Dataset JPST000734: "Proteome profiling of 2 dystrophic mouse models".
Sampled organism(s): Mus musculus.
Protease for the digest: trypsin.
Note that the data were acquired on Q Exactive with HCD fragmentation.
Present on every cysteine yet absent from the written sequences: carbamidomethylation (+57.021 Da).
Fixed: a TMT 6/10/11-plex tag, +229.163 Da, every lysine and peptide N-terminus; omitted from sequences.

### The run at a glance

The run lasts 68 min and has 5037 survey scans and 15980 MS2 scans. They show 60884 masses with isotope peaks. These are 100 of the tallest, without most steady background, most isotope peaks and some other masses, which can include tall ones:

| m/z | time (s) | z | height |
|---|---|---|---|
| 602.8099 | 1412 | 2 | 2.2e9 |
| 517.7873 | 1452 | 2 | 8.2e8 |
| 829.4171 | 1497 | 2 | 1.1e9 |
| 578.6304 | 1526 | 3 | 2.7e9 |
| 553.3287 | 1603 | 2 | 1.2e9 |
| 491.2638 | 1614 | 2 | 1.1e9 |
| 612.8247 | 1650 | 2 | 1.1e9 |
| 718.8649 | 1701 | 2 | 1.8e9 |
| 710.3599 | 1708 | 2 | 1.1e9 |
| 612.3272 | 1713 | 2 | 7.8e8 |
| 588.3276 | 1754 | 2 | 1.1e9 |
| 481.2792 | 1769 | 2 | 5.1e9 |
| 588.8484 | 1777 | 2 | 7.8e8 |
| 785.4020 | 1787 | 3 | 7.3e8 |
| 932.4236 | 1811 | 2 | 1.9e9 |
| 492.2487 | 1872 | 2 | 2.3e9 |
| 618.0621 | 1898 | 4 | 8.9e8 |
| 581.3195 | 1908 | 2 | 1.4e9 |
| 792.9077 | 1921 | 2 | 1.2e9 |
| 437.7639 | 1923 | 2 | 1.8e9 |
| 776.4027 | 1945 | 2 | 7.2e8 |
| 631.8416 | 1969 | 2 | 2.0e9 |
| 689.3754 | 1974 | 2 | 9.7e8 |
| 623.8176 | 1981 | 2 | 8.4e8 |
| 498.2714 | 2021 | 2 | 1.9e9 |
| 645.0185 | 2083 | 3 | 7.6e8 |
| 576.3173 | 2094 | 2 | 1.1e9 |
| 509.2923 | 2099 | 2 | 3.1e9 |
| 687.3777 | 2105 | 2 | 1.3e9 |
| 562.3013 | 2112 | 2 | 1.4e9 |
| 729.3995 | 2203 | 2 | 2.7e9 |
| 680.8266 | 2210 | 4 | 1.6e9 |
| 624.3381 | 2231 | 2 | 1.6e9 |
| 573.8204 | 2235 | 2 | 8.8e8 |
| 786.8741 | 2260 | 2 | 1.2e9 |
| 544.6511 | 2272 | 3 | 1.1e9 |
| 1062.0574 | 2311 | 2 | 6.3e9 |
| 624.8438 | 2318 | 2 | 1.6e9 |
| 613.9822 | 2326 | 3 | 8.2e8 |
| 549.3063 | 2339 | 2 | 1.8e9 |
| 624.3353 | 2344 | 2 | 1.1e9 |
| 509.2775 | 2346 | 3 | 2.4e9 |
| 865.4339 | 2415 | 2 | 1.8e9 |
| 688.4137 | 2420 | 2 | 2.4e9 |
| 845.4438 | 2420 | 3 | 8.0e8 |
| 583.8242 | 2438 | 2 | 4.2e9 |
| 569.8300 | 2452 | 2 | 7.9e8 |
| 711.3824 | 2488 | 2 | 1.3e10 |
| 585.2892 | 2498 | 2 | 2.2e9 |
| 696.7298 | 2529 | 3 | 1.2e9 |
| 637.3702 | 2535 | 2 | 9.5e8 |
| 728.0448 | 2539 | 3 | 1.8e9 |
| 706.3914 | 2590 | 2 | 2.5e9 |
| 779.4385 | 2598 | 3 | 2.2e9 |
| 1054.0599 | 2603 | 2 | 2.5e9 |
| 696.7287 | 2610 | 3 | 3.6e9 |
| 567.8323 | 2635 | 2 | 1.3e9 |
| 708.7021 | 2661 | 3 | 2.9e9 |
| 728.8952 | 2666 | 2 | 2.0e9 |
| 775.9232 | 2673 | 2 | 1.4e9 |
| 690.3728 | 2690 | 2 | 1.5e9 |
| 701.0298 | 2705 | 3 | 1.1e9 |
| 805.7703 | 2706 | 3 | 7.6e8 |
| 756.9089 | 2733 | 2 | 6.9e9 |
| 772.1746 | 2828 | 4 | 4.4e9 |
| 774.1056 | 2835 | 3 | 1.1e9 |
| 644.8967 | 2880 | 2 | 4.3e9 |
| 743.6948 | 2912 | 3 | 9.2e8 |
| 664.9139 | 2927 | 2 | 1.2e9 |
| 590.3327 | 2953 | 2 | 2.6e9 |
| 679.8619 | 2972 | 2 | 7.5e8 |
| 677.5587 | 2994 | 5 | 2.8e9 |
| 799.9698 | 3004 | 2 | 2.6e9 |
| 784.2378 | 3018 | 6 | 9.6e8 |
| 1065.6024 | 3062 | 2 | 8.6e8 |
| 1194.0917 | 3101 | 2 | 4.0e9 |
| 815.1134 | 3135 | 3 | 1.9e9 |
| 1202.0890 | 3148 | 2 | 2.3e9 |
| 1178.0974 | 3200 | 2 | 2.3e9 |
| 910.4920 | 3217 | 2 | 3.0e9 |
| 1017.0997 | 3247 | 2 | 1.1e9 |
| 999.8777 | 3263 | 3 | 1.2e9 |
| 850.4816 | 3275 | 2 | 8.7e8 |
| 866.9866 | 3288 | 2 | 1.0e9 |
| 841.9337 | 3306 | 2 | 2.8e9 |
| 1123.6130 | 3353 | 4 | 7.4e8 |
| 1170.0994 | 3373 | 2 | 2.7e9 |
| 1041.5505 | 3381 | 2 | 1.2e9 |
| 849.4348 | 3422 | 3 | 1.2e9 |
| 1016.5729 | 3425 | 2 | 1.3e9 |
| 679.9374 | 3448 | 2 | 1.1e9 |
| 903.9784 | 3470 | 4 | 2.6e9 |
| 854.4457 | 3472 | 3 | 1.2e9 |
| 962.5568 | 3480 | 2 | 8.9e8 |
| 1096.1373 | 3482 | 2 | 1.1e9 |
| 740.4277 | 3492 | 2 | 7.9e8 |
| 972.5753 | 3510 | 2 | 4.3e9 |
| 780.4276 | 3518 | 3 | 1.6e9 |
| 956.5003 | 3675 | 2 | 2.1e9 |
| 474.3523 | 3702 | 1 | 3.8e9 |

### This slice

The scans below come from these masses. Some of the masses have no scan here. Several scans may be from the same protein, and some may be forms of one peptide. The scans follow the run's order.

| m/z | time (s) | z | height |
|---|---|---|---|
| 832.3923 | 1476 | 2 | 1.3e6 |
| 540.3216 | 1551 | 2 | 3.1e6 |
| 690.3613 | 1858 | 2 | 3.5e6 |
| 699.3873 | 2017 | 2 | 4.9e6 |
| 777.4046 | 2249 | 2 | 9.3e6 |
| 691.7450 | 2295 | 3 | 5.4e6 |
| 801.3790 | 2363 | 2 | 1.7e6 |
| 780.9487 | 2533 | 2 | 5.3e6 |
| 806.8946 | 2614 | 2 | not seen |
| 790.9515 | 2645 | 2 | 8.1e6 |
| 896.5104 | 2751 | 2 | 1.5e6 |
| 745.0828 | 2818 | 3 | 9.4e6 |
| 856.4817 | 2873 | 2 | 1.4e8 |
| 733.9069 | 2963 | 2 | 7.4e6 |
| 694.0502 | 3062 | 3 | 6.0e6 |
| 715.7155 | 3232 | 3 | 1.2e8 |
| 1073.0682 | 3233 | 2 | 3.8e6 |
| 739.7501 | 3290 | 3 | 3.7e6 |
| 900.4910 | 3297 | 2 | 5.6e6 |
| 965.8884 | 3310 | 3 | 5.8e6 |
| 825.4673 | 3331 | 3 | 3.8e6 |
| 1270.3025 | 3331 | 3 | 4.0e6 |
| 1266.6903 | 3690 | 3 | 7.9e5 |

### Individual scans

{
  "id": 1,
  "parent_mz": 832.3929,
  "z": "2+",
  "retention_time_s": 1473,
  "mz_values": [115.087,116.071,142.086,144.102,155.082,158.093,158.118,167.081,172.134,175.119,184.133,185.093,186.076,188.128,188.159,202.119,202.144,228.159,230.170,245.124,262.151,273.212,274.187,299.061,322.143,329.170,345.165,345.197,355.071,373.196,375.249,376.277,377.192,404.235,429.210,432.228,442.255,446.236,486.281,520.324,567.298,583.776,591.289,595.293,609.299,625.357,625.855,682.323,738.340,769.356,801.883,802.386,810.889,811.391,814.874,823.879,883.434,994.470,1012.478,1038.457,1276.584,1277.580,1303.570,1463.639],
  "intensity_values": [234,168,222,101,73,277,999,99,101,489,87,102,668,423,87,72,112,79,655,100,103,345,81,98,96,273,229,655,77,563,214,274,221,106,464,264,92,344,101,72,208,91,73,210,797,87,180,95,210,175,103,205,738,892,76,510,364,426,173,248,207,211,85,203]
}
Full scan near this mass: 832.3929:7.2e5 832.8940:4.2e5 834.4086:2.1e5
Fragment ions: 175.119 y1 | 262.151 y2 | 446.236 y4 | 609.299 y5 | 738.340 y6 | 345.197 b1 | 432.228 b2 | 595.293 b3 | 682.323 b4 | 769.356 b5 | 158.093 y1-NH3 | 245.124 y2-NH3 | 429.210 y4-NH3 | 591.289 y5-H2O | 404.235 a2 | 567.298 a3 | 230.170 whole tag
Match: DSYSSREYPSSR at M+1
Conf.: 90%

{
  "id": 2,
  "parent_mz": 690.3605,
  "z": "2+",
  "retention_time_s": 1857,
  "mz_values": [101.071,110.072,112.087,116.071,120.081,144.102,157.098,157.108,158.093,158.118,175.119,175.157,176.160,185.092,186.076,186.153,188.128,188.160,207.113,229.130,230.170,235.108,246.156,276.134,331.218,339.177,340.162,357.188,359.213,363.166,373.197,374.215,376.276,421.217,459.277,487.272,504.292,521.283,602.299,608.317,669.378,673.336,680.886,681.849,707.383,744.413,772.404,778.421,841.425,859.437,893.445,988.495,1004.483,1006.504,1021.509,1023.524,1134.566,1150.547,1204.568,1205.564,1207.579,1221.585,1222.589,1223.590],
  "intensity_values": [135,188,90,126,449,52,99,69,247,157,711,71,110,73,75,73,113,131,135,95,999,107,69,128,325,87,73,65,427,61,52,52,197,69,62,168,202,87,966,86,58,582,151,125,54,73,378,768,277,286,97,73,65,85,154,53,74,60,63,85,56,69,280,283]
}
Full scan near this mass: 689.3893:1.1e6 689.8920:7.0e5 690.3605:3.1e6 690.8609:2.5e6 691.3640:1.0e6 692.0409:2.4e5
Fragment ions: 175.119 y1 | 246.156 y2 | 374.215 y3 | 521.283 y4 | 608.317 y5 | 707.383 y6 | 778.421 y7 | 893.445 y8 | 1021.509 y9 | 359.213 b1 | 487.272 b2 | 602.299 b3 | 673.336 b4 | 772.404 b5 | 859.437 b6 | 1006.504 b7 | 1134.566 b8 | 157.108 y1-H2O | 158.093 y1-NH3 | 229.130 y2-NH3 | 357.188 y3-NH3 | 1004.483 y9-NH3 | 841.425 b6-H2O | 988.495 b7-H2O | 331.218 a1 | 459.277 a2 | 744.413 a5 | 681.849 precursor-NH3++ | 207.113 int. SF-CO | 235.108 int. SF | 276.134 int. FQ | 363.166 int. SFQ | 101.071 Q immonium | 112.087 R-NH3 immonium | 120.081 F immonium | 230.170 whole tag
Match: EQDAVSFQAR
Conf.: 99%

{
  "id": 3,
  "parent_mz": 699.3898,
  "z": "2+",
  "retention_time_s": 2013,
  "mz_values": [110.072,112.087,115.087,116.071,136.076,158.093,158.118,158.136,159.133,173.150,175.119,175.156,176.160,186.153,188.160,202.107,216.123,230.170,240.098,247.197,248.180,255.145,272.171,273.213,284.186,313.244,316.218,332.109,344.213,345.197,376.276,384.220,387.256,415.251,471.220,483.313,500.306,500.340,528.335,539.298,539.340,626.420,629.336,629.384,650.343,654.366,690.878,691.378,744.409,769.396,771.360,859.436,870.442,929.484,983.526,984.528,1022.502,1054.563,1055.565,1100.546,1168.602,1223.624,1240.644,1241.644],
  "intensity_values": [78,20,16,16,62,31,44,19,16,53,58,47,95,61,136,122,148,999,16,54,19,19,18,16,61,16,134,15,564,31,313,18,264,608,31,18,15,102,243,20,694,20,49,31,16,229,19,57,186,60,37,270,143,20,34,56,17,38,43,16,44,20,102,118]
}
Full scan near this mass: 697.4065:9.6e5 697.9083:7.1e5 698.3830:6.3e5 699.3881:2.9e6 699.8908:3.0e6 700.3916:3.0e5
Fragment ions: 376.276 y1 | 539.340 y2 | 654.366 y3 | 769.396 y4 | 870.442 y5 | 983.526 y6 | 1054.563 y7 | 344.213 b1 | 415.251 b2 | 528.335 b3 | 629.384 b4 | 744.409 b5 | 859.436 b6 | 1022.502 b7 | 316.218 a1 | 387.256 a2 | 500.340 a3 | 690.878 precursor-NH3++ | 332.109 int. TDD | 136.076 Y immonium | 230.170 whole tag | 1055.565 y7 13C
Match: NAITDDYK
Conf.: 99%

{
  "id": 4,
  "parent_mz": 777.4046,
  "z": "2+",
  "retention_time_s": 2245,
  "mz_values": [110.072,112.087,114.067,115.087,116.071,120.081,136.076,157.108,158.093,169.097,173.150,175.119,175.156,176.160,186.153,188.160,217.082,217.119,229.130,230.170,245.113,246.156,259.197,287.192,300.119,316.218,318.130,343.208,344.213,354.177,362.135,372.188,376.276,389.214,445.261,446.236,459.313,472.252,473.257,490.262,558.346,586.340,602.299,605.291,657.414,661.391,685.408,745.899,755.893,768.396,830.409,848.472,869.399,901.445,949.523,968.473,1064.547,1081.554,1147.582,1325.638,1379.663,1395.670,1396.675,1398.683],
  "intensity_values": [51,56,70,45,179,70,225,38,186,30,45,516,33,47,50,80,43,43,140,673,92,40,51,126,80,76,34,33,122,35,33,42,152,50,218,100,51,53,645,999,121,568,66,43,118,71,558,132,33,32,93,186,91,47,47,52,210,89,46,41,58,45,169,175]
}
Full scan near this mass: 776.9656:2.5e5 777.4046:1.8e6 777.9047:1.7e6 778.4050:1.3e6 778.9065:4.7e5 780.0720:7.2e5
Fragment ions: 175.119 y1 | 246.156 y2 | 389.214 y3 | 490.262 y4 | 605.291 y5 | 869.399 y7 | 968.473 y8 | 1081.554 y9 | 287.192 b1 | 344.213 b2 | 473.257 b3 | 586.340 b4 | 685.408 b5 | 848.472 b6 | 949.523 b7 | 1064.547 b8 | 157.108 y1-H2O | 158.093 y1-NH3 | 229.130 y2-NH3 | 372.188 y3-NH3 | 472.252 y4-H2O | 1147.582 b9-H2O | 259.197 a1 | 316.218 a2 | 445.261 a3 | 558.346 a4 | 657.414 a5 | 768.396 precursor-H2O++ | 217.082 int. TD | 217.119 int. TE(me)-CO | 245.113 int. TE(me) | 300.119 int. TDT-H2O | 318.130 int. TDT | 112.087 R-NH3 immonium | 136.076 Y immonium | 230.170 whole tag
Match: GGELVYTDTE(me)AR
Conf.: 90%

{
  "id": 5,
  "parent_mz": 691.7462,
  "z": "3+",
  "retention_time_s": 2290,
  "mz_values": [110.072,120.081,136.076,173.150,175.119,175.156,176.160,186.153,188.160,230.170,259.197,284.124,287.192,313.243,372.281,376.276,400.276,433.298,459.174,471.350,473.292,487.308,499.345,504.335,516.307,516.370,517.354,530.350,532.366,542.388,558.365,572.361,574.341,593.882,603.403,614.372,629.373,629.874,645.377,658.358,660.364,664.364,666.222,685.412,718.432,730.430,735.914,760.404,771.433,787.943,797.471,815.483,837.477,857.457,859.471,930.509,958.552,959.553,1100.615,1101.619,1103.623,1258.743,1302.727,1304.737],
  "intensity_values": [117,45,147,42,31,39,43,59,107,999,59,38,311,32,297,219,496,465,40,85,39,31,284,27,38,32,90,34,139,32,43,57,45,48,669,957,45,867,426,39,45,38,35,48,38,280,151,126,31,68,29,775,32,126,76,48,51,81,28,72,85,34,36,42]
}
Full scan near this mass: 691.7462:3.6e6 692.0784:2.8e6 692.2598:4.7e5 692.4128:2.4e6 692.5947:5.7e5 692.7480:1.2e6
Fragment ions: 376.276 y1 | 433.298 y2 | 532.366 y3 | 603.403 y4 | 718.432 y5 | 815.483 y6 | 930.509 y7 | 730.430 y10++ | 787.943 y11++ | 837.477 y12++ | 287.192 b1 | 400.276 b2 | 499.345 b3 | 614.372 b4 | 685.412 b5 | 572.361 b7++ | 1258.743 b8 | 629.874 b8++ | 735.914 b10++ | 771.433 b11++ | 797.471 y6-H2O | 259.197 a1 | 372.281 a2 | 471.350 a3 | 284.124 int. PDA | 473.292 int. KD | 530.350 int. ATK | 574.341 int. TKD | 645.377 int. N(deam)ATK | 230.170 whole tag
Match: GIVN(deam)ATKDPDAVGK
Conf.: 99%

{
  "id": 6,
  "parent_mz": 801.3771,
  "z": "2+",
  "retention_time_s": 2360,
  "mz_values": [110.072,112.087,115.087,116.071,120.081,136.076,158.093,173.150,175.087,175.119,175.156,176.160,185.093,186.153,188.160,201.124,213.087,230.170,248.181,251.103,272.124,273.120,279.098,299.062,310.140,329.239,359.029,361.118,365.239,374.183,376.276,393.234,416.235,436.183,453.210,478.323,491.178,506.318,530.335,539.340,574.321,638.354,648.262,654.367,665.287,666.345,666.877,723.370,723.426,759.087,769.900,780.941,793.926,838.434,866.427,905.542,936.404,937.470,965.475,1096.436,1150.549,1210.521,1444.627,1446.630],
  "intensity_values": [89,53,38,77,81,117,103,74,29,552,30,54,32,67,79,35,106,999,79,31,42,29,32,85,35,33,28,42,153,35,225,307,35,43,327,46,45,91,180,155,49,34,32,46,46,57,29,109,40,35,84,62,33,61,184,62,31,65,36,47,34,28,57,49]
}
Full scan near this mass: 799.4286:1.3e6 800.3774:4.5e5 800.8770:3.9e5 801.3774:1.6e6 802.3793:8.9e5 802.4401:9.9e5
Fragment ions: 175.119 y1 | 453.210 y3 | 665.287 y5 | 936.404 y8 | 1096.436 y9 | 393.234 b1 | 506.318 b2 | 666.345 b3 | 723.370 b4 | 866.427 b5 | 937.470 b6 | 158.093 y1-NH3 | 273.120 y2-NH3 | 436.183 y3-NH3 | 648.262 y5-NH3 | 365.239 a1 | 478.323 a2 | 638.354 a3 | 838.434 a5 | 272.124 int. GE(me)A | 361.118 int. CGE(me) | 491.178 int. PDYD | 112.087 R-NH3 immonium | 136.076 Y immonium | 230.170 whole tag
Match: YICGE(me)APDYDR
Conf.: 90%

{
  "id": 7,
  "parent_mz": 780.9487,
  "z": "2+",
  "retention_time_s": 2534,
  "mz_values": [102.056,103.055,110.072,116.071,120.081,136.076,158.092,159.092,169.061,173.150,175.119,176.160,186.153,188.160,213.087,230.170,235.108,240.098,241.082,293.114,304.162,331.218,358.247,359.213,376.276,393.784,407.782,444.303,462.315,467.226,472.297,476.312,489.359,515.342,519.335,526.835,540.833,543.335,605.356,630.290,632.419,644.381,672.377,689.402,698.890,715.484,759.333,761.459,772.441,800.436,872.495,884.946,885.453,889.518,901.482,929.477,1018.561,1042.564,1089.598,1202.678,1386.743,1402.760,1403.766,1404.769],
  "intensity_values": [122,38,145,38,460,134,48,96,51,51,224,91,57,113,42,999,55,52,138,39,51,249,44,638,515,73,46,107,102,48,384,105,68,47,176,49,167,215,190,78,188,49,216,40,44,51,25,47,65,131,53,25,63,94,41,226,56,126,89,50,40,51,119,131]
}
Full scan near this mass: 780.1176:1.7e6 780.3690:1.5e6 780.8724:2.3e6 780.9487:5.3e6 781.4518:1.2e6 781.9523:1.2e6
Fragment ions: 376.276 y1 | 519.335 y2 | 632.419 y3 | 761.459 y4 | 889.518 y5 | 1018.561 y6 | 1089.598 y7 | 1202.678 y8 | 359.213 b1 | 472.297 b2 | 543.335 b3 | 672.377 b4 | 800.436 b5 | 929.477 b6 | 1042.564 b7 | 872.495 y5-NH3 | 331.218 a1 | 444.303 a2 | 515.342 a3 | 644.381 a4 | 901.482 a6 | 772.441 precursor-NH3++ | 102.056 E immonium | 230.170 whole tag
Match: ELAEQELE(me)K
Conf.: 90%

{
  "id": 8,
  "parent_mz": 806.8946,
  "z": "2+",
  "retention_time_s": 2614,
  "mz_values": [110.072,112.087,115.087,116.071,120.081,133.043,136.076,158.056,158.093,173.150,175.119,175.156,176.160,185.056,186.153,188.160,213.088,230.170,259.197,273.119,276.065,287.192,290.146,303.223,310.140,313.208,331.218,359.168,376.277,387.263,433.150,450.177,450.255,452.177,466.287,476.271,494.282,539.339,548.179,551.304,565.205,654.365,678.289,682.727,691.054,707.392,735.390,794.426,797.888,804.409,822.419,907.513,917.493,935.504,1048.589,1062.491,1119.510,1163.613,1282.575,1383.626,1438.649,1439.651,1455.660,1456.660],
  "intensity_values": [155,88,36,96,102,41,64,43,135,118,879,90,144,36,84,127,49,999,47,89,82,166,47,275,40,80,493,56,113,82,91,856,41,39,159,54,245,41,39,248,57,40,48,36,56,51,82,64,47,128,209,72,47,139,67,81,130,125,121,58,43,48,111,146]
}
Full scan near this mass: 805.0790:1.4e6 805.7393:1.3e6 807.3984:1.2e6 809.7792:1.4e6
Fragment ions: 175.119 y1 | 290.146 y2 | 450.177 y3 | 565.205 y4 | 678.289 y5 | 1062.491 y9 | 1119.510 y10 | 1282.575 y11 | 331.218 b1 | 494.282 b2 | 551.304 b3 | 735.390 b5 | 822.419 b6 | 935.504 b7 | 1048.589 b8 | 1163.613 b9 | 158.093 y1-NH3 | 273.119 y2-NH3 | 433.150 y3-NH3 | 548.179 y4-NH3 | 476.271 b2-H2O | 804.409 b6-H2O | 917.493 b7-H2O | 303.223 a1 | 466.287 a2 | 707.392 a5 | 794.426 a6 | 907.513 a7 | 797.888 precursor-H2O++ | 276.065 int. DC | 112.087 R-NH3 immonium | 133.043 C(cam) immonium | 136.076 Y immonium | 230.170 whole tag
Match: TYGPSSILDCDR
Conf.: 99%

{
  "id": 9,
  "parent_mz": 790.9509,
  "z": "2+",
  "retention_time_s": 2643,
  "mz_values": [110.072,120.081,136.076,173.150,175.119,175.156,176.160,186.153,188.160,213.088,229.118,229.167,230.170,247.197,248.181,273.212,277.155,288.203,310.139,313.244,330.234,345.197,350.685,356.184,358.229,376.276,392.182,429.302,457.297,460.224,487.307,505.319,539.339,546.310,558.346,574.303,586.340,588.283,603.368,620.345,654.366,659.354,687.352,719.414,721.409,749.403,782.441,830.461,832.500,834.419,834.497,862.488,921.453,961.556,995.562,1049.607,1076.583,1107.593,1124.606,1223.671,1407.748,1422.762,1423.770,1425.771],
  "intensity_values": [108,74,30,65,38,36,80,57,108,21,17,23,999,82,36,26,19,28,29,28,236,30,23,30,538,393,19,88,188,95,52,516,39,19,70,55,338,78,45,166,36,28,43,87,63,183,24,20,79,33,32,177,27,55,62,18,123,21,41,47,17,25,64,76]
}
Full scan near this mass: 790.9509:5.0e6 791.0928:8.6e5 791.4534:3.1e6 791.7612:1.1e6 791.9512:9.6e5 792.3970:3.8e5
Fragment ions: 376.276 y1 | 505.319 y2 | 620.345 y3 | 719.414 y4 | 832.500 y5 | 995.562 y6 | 1124.606 y7 | 1223.671 y8 | 358.229 b1 | 457.297 b2 | 586.340 b3 | 749.403 b4 | 862.488 b5 | 961.556 b6 | 1076.583 b7 | 487.307 y2-H2O | 330.234 a1 | 429.302 a2 | 558.346 a3 | 721.409 a4 | 834.497 a5 | 782.441 precursor-NH3++ | 229.118 int. VE | 277.155 int. YL | 392.182 int. VEY | 136.076 Y immonium | 230.170 whole tag
Match: QVEYLVN(deam)EK
Conf.: 99%

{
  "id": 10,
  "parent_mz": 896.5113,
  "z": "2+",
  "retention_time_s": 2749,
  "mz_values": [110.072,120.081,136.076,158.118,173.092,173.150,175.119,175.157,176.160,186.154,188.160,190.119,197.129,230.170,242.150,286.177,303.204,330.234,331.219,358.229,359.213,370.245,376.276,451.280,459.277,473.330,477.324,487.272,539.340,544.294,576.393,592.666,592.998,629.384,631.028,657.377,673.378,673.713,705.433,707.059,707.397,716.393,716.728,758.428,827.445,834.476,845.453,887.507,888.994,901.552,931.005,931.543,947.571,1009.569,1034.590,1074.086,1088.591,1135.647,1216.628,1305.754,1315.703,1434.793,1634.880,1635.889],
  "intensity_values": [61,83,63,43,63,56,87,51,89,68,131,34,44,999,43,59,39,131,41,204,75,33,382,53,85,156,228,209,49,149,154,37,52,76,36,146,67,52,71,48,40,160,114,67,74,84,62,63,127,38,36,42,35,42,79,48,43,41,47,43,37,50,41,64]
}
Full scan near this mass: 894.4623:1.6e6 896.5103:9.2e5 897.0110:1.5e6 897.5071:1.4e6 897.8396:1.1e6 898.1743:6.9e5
Fragment ions: 376.276 y1 | 477.324 y2 | 576.393 y3 | 705.433 y4 | 834.476 y5 | 947.571 y6 | 1034.590 y7 | 1135.647 y8 | 1305.754 y10 | 1434.793 y11 | 358.229 b1 | 487.272 b2 | 544.294 b3 | 657.377 b4 | 758.428 b5 | 845.453 b6 | 1216.628 b9 | 1315.703 b10 | 827.445 b6-H2O | 330.234 a1 | 459.277 a2 | 629.384 a4 | 887.507 precursor-H2O++ | 230.170 whole tag
Match: QEGLTSIEEVTK
Conf.: 99%

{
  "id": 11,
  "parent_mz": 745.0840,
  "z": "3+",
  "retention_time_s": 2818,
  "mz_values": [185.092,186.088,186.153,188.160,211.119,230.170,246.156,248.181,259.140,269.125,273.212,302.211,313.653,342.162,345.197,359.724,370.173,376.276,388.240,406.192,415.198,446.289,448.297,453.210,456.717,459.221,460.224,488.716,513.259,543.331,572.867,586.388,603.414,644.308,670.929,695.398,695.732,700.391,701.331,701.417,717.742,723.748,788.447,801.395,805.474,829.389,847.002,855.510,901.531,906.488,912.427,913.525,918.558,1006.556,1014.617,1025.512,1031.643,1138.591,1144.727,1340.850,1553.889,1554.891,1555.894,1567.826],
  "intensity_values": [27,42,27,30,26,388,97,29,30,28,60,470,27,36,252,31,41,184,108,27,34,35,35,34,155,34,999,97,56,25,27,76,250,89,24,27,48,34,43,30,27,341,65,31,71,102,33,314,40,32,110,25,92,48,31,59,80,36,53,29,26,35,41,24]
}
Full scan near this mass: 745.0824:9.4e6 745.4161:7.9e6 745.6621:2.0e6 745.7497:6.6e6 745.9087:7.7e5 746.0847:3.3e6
Fragment ions: 376.276 y1 | 603.414 y3 | 302.211 y3++ | 359.724 y4++ | 805.474 y5 | 918.558 y6 | 1031.643 y7 | 1144.727 y8 | 572.867 y8++ | 345.197 b1 | 460.224 b2 | 644.308 b4 | 701.331 b5 | 829.389 b6 | 586.388 y3-NH3 | 701.417 y4-NH3 | 788.447 y5-NH3 | 901.531 y6-NH3 | 1014.617 y7-NH3 | 1340.850 y10-CH4SO | 912.427 b7-CH4SO | 1025.512 b8-CH4SO | 1138.591 b9-CH4SO | 801.395 a6 | 723.748 precursor-CH4SO+++ | 185.092 int. PS | 186.088 int. GQ | 370.173 int. PSGQ | 230.170 whole tag
Match: DDPSGQM(ox)LLLLSDARK
Conf.: 99%

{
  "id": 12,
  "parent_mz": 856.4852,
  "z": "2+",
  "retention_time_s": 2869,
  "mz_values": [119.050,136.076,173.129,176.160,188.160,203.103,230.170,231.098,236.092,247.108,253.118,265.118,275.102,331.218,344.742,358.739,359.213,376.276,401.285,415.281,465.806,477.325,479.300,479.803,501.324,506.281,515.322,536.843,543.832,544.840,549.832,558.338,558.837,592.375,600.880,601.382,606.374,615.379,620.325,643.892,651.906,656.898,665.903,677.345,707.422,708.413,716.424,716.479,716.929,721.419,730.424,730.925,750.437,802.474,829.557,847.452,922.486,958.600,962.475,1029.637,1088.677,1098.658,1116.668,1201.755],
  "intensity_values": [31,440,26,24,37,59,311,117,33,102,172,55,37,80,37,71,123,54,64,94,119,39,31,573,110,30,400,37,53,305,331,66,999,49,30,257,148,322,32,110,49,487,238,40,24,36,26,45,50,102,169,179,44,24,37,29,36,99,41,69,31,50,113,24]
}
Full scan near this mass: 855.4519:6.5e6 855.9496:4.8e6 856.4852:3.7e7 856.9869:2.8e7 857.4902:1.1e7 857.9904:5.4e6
Fragment ions: 253.118 y2 | 359.213 b1 | 829.557 b3 | 958.600 b4 | 1029.637 b5 | 515.322 b5++ | 1116.668 b6 | 558.837 b6++ | 615.379 b7++ | 665.903 b8++ | 730.424 b9++ | 1098.658 b6-H2O | 549.832 b6-H2O++ | 606.374 b7-H2O++ | 656.898 b8-H2O++ | 721.419 b9-H2O++ | 331.218 a1 | 1088.677 a6 | 203.103 int. TE-CO | 231.098 int. TE | 136.076 Y immonium | 230.170 whole tag | 730.925 b9++ 13C
Match: EKLEASITEYA
Conf.: 90%

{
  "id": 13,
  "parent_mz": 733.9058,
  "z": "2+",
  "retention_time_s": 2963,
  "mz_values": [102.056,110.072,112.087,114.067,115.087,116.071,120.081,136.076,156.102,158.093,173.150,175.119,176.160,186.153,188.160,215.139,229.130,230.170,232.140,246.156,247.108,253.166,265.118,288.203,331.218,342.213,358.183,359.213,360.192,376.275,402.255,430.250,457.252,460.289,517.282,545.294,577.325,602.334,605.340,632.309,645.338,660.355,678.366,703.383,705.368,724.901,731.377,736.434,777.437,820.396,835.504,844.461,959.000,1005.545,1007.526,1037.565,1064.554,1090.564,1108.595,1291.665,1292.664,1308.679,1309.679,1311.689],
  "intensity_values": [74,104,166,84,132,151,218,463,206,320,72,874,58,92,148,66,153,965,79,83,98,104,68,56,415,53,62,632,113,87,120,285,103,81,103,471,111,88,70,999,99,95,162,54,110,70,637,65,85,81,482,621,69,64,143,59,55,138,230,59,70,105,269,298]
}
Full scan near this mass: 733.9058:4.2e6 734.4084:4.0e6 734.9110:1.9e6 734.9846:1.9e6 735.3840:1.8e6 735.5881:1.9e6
Fragment ions: 175.119 y1 | 246.156 y2 | 460.289 y4 | 736.434 y6 | 835.504 y7 | 1037.565 y9 | 1108.595 y10 | 359.213 b1 | 430.250 b2 | 517.282 b3 | 632.309 b4 | 731.377 b5 | 844.461 b6 | 1007.526 b7 | 158.093 y1-NH3 | 229.130 y2-NH3 | 342.213 y3-NH3 | 605.340 y5-H2O | 1090.564 b8-H2O | 331.218 a1 | 402.255 a2 | 703.383 a5 | 724.901 precursor-H2O++ | 215.139 int. TI | 247.108 int. YT-H2O | 265.118 int. YT | 102.056 E immonium | 112.087 R-NH3 immonium | 136.076 Y immonium | 230.170 whole tag
Match: EASDVLYTIAR
Conf.: 99%

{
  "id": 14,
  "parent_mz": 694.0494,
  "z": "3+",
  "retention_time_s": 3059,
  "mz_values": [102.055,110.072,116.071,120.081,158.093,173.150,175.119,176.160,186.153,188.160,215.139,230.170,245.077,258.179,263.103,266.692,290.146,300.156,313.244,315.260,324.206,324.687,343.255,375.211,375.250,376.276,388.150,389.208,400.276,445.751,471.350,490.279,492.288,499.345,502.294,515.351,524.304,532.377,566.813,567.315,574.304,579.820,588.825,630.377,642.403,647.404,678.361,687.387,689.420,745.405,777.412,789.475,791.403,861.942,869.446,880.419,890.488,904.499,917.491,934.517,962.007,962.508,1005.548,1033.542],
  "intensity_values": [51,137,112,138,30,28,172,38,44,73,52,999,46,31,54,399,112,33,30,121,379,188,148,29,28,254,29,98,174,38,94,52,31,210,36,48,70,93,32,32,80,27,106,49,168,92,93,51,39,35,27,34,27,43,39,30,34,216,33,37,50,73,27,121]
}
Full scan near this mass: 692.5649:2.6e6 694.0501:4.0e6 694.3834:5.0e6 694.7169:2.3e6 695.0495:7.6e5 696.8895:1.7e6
Fragment ions: 376.276 y1 | 532.377 y2 | 266.692 y2++ | 647.404 y3 | 324.206 y3++ | 934.517 y6 | 524.304 y7++ | 588.825 y8++ | 791.403 y11++ | 869.446 y13++ | 343.255 b1 | 400.276 b2 | 499.345 b3 | 642.403 b4 | 789.475 b5 | 904.499 b6 | 1033.542 b7 | 515.351 y2-NH3 | 258.179 y2-NH3++ | 630.377 y3-NH3 | 745.405 y4-NH3 | 917.491 y6-NH3 | 579.820 y8-H2O++ | 315.260 a1 | 471.350 a3 | 1005.548 a7 | 215.139 int. IT | 245.077 int. DE | 263.103 int. FD | 300.156 int. GVE(me) | 102.055 E immonium | 120.081 F immonium | 230.170 whole tag
Match: LGVE(me)FDEITADDRK
Conf.: 90%

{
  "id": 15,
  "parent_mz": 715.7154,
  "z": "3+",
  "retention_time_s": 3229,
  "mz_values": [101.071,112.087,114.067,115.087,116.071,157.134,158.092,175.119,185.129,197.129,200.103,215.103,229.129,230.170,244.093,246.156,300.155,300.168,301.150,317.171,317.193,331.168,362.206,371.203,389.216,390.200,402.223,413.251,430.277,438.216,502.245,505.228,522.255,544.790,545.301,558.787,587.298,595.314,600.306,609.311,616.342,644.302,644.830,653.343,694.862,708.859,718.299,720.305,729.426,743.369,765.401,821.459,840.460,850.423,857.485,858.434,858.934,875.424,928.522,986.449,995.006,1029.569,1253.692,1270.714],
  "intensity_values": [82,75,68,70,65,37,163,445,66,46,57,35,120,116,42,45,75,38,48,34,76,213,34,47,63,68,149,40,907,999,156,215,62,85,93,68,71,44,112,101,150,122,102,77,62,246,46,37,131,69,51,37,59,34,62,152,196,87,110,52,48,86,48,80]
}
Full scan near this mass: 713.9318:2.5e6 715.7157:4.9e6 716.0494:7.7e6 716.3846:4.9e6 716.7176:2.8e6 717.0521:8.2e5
Fragment ions: 175.119 y1 | 246.156 y2 | 317.193 y3 | 430.277 y4 | 545.301 y5 | 616.342 y6 | 729.426 y7 | 857.485 y8 | 928.522 y9 | 1029.569 y10 | 1270.714 y12 | 390.200 b1 | 505.228 b2 | 331.168 b3++ | 875.424 b5 | 438.216 b5++ | 502.245 b6++ | 558.787 b7++ | 609.311 b8++ | 644.830 b9++ | 708.859 b10++ | 765.401 b11++ | 858.434 b13++ | 158.092 y1-NH3 | 229.129 y2-NH3 | 300.168 y3-NH3 | 413.251 y4-NH3 | 840.460 y8-NH3 | 1253.692 y12-NH3 | 644.302 b3-NH3 | 743.369 b4-NH3 | 986.449 b6-NH3 | 600.306 b8-H2O++ | 362.206 a1 | 157.134 int. LA-CO | 185.129 int. LA | 200.103 int. AQ | 215.103 int. VD | 244.093 int. DQ | 300.155 int. LAD | 301.150 int. TAQ | 371.203 int. DRV | 101.071 Q immonium | 112.087 R-NH3 immonium | 230.170 whole tag | 858.934 b13++ 13C
Match: CDRVDQLTAQLADLAAR
Conf.: 99%

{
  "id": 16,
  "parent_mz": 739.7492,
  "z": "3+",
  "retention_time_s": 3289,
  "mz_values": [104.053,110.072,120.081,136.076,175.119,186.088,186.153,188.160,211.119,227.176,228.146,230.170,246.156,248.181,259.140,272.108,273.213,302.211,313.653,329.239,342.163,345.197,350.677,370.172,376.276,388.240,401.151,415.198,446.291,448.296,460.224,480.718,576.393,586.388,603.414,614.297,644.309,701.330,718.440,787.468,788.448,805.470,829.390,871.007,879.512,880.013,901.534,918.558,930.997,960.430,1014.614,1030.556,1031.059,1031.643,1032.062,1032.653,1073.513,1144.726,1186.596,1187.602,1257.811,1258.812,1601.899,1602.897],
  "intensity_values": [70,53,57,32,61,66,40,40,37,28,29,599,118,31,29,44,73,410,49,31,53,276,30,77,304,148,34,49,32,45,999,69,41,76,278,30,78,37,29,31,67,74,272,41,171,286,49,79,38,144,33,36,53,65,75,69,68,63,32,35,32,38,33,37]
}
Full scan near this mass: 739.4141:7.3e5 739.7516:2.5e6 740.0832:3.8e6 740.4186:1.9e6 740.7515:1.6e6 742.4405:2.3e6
Against scan 11, this peptide measures about 16.00 Da lighter. Recurring here: that scan's b6, y1, y3, y3++, y5, y6, y7 and y8.
Fragment ions: 376.276 y1 | 603.414 y3 | 302.211 y3++ | 718.440 y4 | 805.470 y5 | 918.558 y6 | 1031.643 y7 | 1144.726 y8 | 1257.811 y9 | 787.468 y12++ | 879.512 y14++ | 345.197 b1 | 460.224 b2 | 644.309 b4 | 701.330 b5 | 829.390 b6 | 960.430 b7 | 1073.513 b8 | 1186.596 b9 | 586.388 y3-NH3 | 788.448 y5-NH3 | 901.534 y6-NH3 | 1014.614 y7-NH3 | 186.088 int. GQ | 227.176 int. LL | 228.146 int. AR | 370.172 int. PSGQ | 614.297 int. PSGQML | 104.053 M immonium | 230.170 whole tag | 880.013 y14++ 13C | 1032.653 y7 13C | 1187.602 b9 13C | 1258.812 y9 13C
Match: DDPSGQMLLLLSDARK
Conf.: 99%

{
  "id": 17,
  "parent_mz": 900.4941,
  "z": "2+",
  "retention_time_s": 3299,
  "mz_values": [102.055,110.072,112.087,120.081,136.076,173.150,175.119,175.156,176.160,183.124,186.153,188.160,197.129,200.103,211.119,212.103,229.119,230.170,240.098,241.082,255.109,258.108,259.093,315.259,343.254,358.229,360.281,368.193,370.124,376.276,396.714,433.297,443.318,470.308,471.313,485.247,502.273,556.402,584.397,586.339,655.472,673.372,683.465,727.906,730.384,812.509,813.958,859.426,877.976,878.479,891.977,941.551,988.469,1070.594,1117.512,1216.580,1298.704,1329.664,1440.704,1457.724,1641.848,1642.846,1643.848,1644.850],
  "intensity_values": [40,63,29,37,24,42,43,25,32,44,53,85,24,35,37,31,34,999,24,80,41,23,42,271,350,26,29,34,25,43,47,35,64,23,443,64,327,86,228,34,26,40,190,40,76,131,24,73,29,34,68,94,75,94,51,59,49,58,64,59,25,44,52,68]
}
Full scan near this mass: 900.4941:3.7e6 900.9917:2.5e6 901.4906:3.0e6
Fragment ions: 175.119 y1 | 502.273 y4 | 730.384 y6 | 859.426 y7 | 988.469 y8 | 1457.724 y12 | 343.254 b1 | 812.509 b5 | 941.551 b6 | 1070.594 b7 | 1298.704 b9 | 485.247 y4-NH3 | 1440.704 y12-NH3 | 315.259 a1 | 891.977 precursor-NH3++ | 102.055 E immonium | 112.087 R-NH3 immonium | 230.170 whole tag
Match: LR(cit)QLAEEDLAQQR
Conf.: 85%
Lower-ranked matches: LRQ(deam)LAEEDLAQQR - 10%
The fragments leave the site open.

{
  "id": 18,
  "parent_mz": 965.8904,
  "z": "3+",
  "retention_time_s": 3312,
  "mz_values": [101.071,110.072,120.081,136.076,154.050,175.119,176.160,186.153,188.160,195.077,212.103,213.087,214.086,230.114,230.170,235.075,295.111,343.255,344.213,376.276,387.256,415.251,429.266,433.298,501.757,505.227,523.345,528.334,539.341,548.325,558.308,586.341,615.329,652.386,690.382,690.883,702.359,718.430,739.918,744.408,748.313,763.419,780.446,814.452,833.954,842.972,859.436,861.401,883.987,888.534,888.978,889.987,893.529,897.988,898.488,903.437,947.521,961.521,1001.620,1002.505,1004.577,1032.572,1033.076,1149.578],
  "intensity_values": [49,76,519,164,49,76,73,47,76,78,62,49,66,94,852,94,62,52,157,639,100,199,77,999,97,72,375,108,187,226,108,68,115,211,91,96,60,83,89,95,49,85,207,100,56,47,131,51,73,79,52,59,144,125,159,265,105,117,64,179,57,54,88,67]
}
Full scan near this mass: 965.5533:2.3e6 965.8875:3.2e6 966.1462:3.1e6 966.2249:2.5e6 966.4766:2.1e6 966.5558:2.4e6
Fragment ions: 376.276 y1 | 433.298 y2 | 548.325 y3 | 718.430 y5 | 888.534 y7 | 1001.620 y8 | 344.213 b1 | 415.251 b2 | 528.334 b3 | 744.408 b5 | 859.436 b6 | 690.382 b8++ | 739.918 b9++ | 833.954 b11++ | 897.988 b12++ | 947.521 b13++ | 1032.572 b15++ | 888.978 b12-H2O++ | 387.256 a2 | 101.071 Q immonium | 136.076 Y immonium | 230.170 whole tag | 690.883 b8++ 13C | 898.488 b12++ 13C | 1033.076 b15++ 13C
Match: NAITDDYKVTSQVLGLGIN(deam)GK at M+1
Conf.: 90%

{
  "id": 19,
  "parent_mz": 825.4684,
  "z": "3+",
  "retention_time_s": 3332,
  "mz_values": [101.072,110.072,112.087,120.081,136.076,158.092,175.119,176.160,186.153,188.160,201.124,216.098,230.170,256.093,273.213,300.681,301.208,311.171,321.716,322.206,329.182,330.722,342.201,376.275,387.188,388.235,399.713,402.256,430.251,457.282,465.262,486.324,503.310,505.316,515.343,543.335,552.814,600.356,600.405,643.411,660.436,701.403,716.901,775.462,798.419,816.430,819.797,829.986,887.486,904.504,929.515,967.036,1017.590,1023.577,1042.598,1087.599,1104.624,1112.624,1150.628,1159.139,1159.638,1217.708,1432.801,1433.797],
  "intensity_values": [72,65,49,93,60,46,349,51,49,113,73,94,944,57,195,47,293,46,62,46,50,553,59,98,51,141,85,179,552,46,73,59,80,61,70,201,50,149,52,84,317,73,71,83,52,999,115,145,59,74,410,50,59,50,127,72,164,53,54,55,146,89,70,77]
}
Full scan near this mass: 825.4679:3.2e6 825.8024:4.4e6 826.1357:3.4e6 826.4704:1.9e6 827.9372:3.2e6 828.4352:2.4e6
Fragment ions: 175.119 y1 | 660.436 y3 | 330.722 y3++ | 775.462 y4 | 388.235 y4++ | 904.504 y5 | 1017.590 y6 | 1104.624 y7 | 552.814 y7++ | 1217.708 y8 | 1432.801 y10 | 716.901 y10++ | 829.986 y12++ | 1087.599 y17++ | 301.208 b1 | 430.251 b2 | 543.335 b3 | 600.356 b4 | 701.403 b5 | 816.430 b6 | 929.515 b7 | 1042.598 b8 | 158.092 y1-NH3 | 643.411 y3-NH3 | 322.206 y3-NH3++ | 798.419 b6-H2O | 273.213 a1 | 402.256 a2 | 515.343 a3 | 819.797 precursor-NH3+++ | 201.124 int. LS | 216.098 int. SQ | 311.171 int. LSQ-H2O | 329.182 int. LSQ | 342.201 int. DLL | 387.188 int. LGTD | 486.324 int. QK | 101.072 Q immonium | 112.087 R-NH3 immonium | 230.170 whole tag | 1433.797 y10 13C
Match: AELGTDLLSQLSLEDQKR
Conf.: 99%

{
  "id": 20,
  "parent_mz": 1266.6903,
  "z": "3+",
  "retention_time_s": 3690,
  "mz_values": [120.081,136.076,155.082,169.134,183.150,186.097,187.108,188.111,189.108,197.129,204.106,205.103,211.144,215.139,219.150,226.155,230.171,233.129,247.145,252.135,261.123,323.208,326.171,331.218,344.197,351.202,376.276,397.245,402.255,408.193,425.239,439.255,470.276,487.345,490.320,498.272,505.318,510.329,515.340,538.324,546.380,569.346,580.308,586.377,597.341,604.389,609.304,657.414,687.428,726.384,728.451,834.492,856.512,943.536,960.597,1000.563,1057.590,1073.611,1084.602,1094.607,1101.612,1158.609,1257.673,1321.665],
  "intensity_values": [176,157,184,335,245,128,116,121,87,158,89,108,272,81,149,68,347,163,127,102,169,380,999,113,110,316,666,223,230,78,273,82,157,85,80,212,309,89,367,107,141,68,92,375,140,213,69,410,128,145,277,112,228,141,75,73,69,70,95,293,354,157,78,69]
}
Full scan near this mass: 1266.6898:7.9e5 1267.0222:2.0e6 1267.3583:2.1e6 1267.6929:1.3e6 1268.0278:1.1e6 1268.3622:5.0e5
Fragment ions: 376.276 y1 | 505.318 y2 | 604.389 y3 | 1158.609 y7 | 1321.665 y8 | 331.218 b1 | 402.255 b2 | 515.340 b3 | 586.377 b4 | 657.414 b5 | 728.451 b6 | 856.512 b7 | 943.536 b8 | 1000.563 b9 | 1101.612 b10 | 687.428 y4-CH4SO | 834.492 y5-CH4SO | 1094.607 y7-CH4SO | 1257.673 y8-CH4SO | 487.345 a3 | 1073.611 a10 | 252.135 int. PGP | 326.171 int. PLD | 344.197 int. PVF | 351.202 int. PGPV | 408.193 int. PYF | 425.239 int. PLDV | 439.255 int. VELP | 498.272 int. PGPVF | 538.324 int. PLDVL | 597.341 int. PGPVFV | 120.081 F immonium | 136.076 Y immonium | 230.171 whole tag
Match: TAIAAAQSGTPGPVFVELPLDVLYPYFM(ox)VEK
Conf.: 99%

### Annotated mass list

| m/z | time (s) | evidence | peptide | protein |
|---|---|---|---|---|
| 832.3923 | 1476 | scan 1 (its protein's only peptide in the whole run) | DSYSSREYPSSR at M+1 | Rbmx (rests on one peptide) |
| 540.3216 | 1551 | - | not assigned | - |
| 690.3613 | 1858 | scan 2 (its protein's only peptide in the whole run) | EQDAVSFQAR | Ccdc91 (rests on one peptide) |
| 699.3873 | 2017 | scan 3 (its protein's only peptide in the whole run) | NAITDDYK | Mapkapk2 (rests on one peptide) |
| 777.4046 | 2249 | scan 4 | GGELVYTDTE(me)AR | Plec |
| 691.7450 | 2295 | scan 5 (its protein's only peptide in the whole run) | GIVN(deam)ATKDPDAVGK | Ndufa9 (rests on one peptide) |
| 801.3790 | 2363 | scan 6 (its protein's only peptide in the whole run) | YICGE(me)APDYDR | Gstm5 (rests on one peptide) |
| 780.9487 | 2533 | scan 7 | ELAEQELE(me)K | Plec |
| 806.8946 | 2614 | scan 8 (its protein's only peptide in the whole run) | TYGPSSILDCDR | Usp2 (rests on one peptide) |
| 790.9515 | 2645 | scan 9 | QVEYLVN(deam)EK | Got1 |
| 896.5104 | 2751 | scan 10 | QEGLTSIEEVTK | Plec |
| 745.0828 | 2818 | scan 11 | DDPSGQM(ox)LLLLSDARK | Plec |
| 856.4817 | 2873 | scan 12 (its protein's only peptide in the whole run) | EKLEASITEYA | Txn (rests on one peptide) |
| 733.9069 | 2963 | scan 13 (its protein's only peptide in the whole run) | EASDVLYTIAR | Rps6ka2 (rests on one peptide) |
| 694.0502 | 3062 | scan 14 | LGVE(me)FDEITADDRK | Fabp4 |
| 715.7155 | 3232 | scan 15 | CDRVDQLTAQLADLAAR | Vcl |
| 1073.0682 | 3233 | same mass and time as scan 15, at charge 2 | CDRVDQLTAQLADLAAR | Vcl |
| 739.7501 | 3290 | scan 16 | DDPSGQMLLLLSDARK | Plec |
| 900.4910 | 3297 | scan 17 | LR(cit)QLAEEDLAQQR (site uncertain) | Plec |
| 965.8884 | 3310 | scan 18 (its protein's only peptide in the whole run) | NAITDDYKVTSQVLGLGIN(deam)GK at M+1 | Mapkapk2 (rests on one peptide) |
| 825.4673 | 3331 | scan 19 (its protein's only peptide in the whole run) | AELGTDLLSQLSLEDQKR | Smc3 (rests on one peptide) |
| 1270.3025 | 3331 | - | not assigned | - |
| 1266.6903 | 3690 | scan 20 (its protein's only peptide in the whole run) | TAIAAAQSGTPGPVFVELPLDVLYPYFM(ox)VEK | Ilvbl (rests on one peptide) |

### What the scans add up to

- Scans 3 and 18: 2 peptides of MAP kinase-activated protein kinase 2 (Mapkapk2, P49138). These scans cover residues 43-63 of its 386 residues.
- Scans 4, 7, 10, 11, 16 and 17: 5 peptides of Plectin (Plec, Q9QXS1). These scans cover residues 1833-1841, 2438-2450, 3035-3046, 4011-4026 and 4056-4067 of its 4691 residues.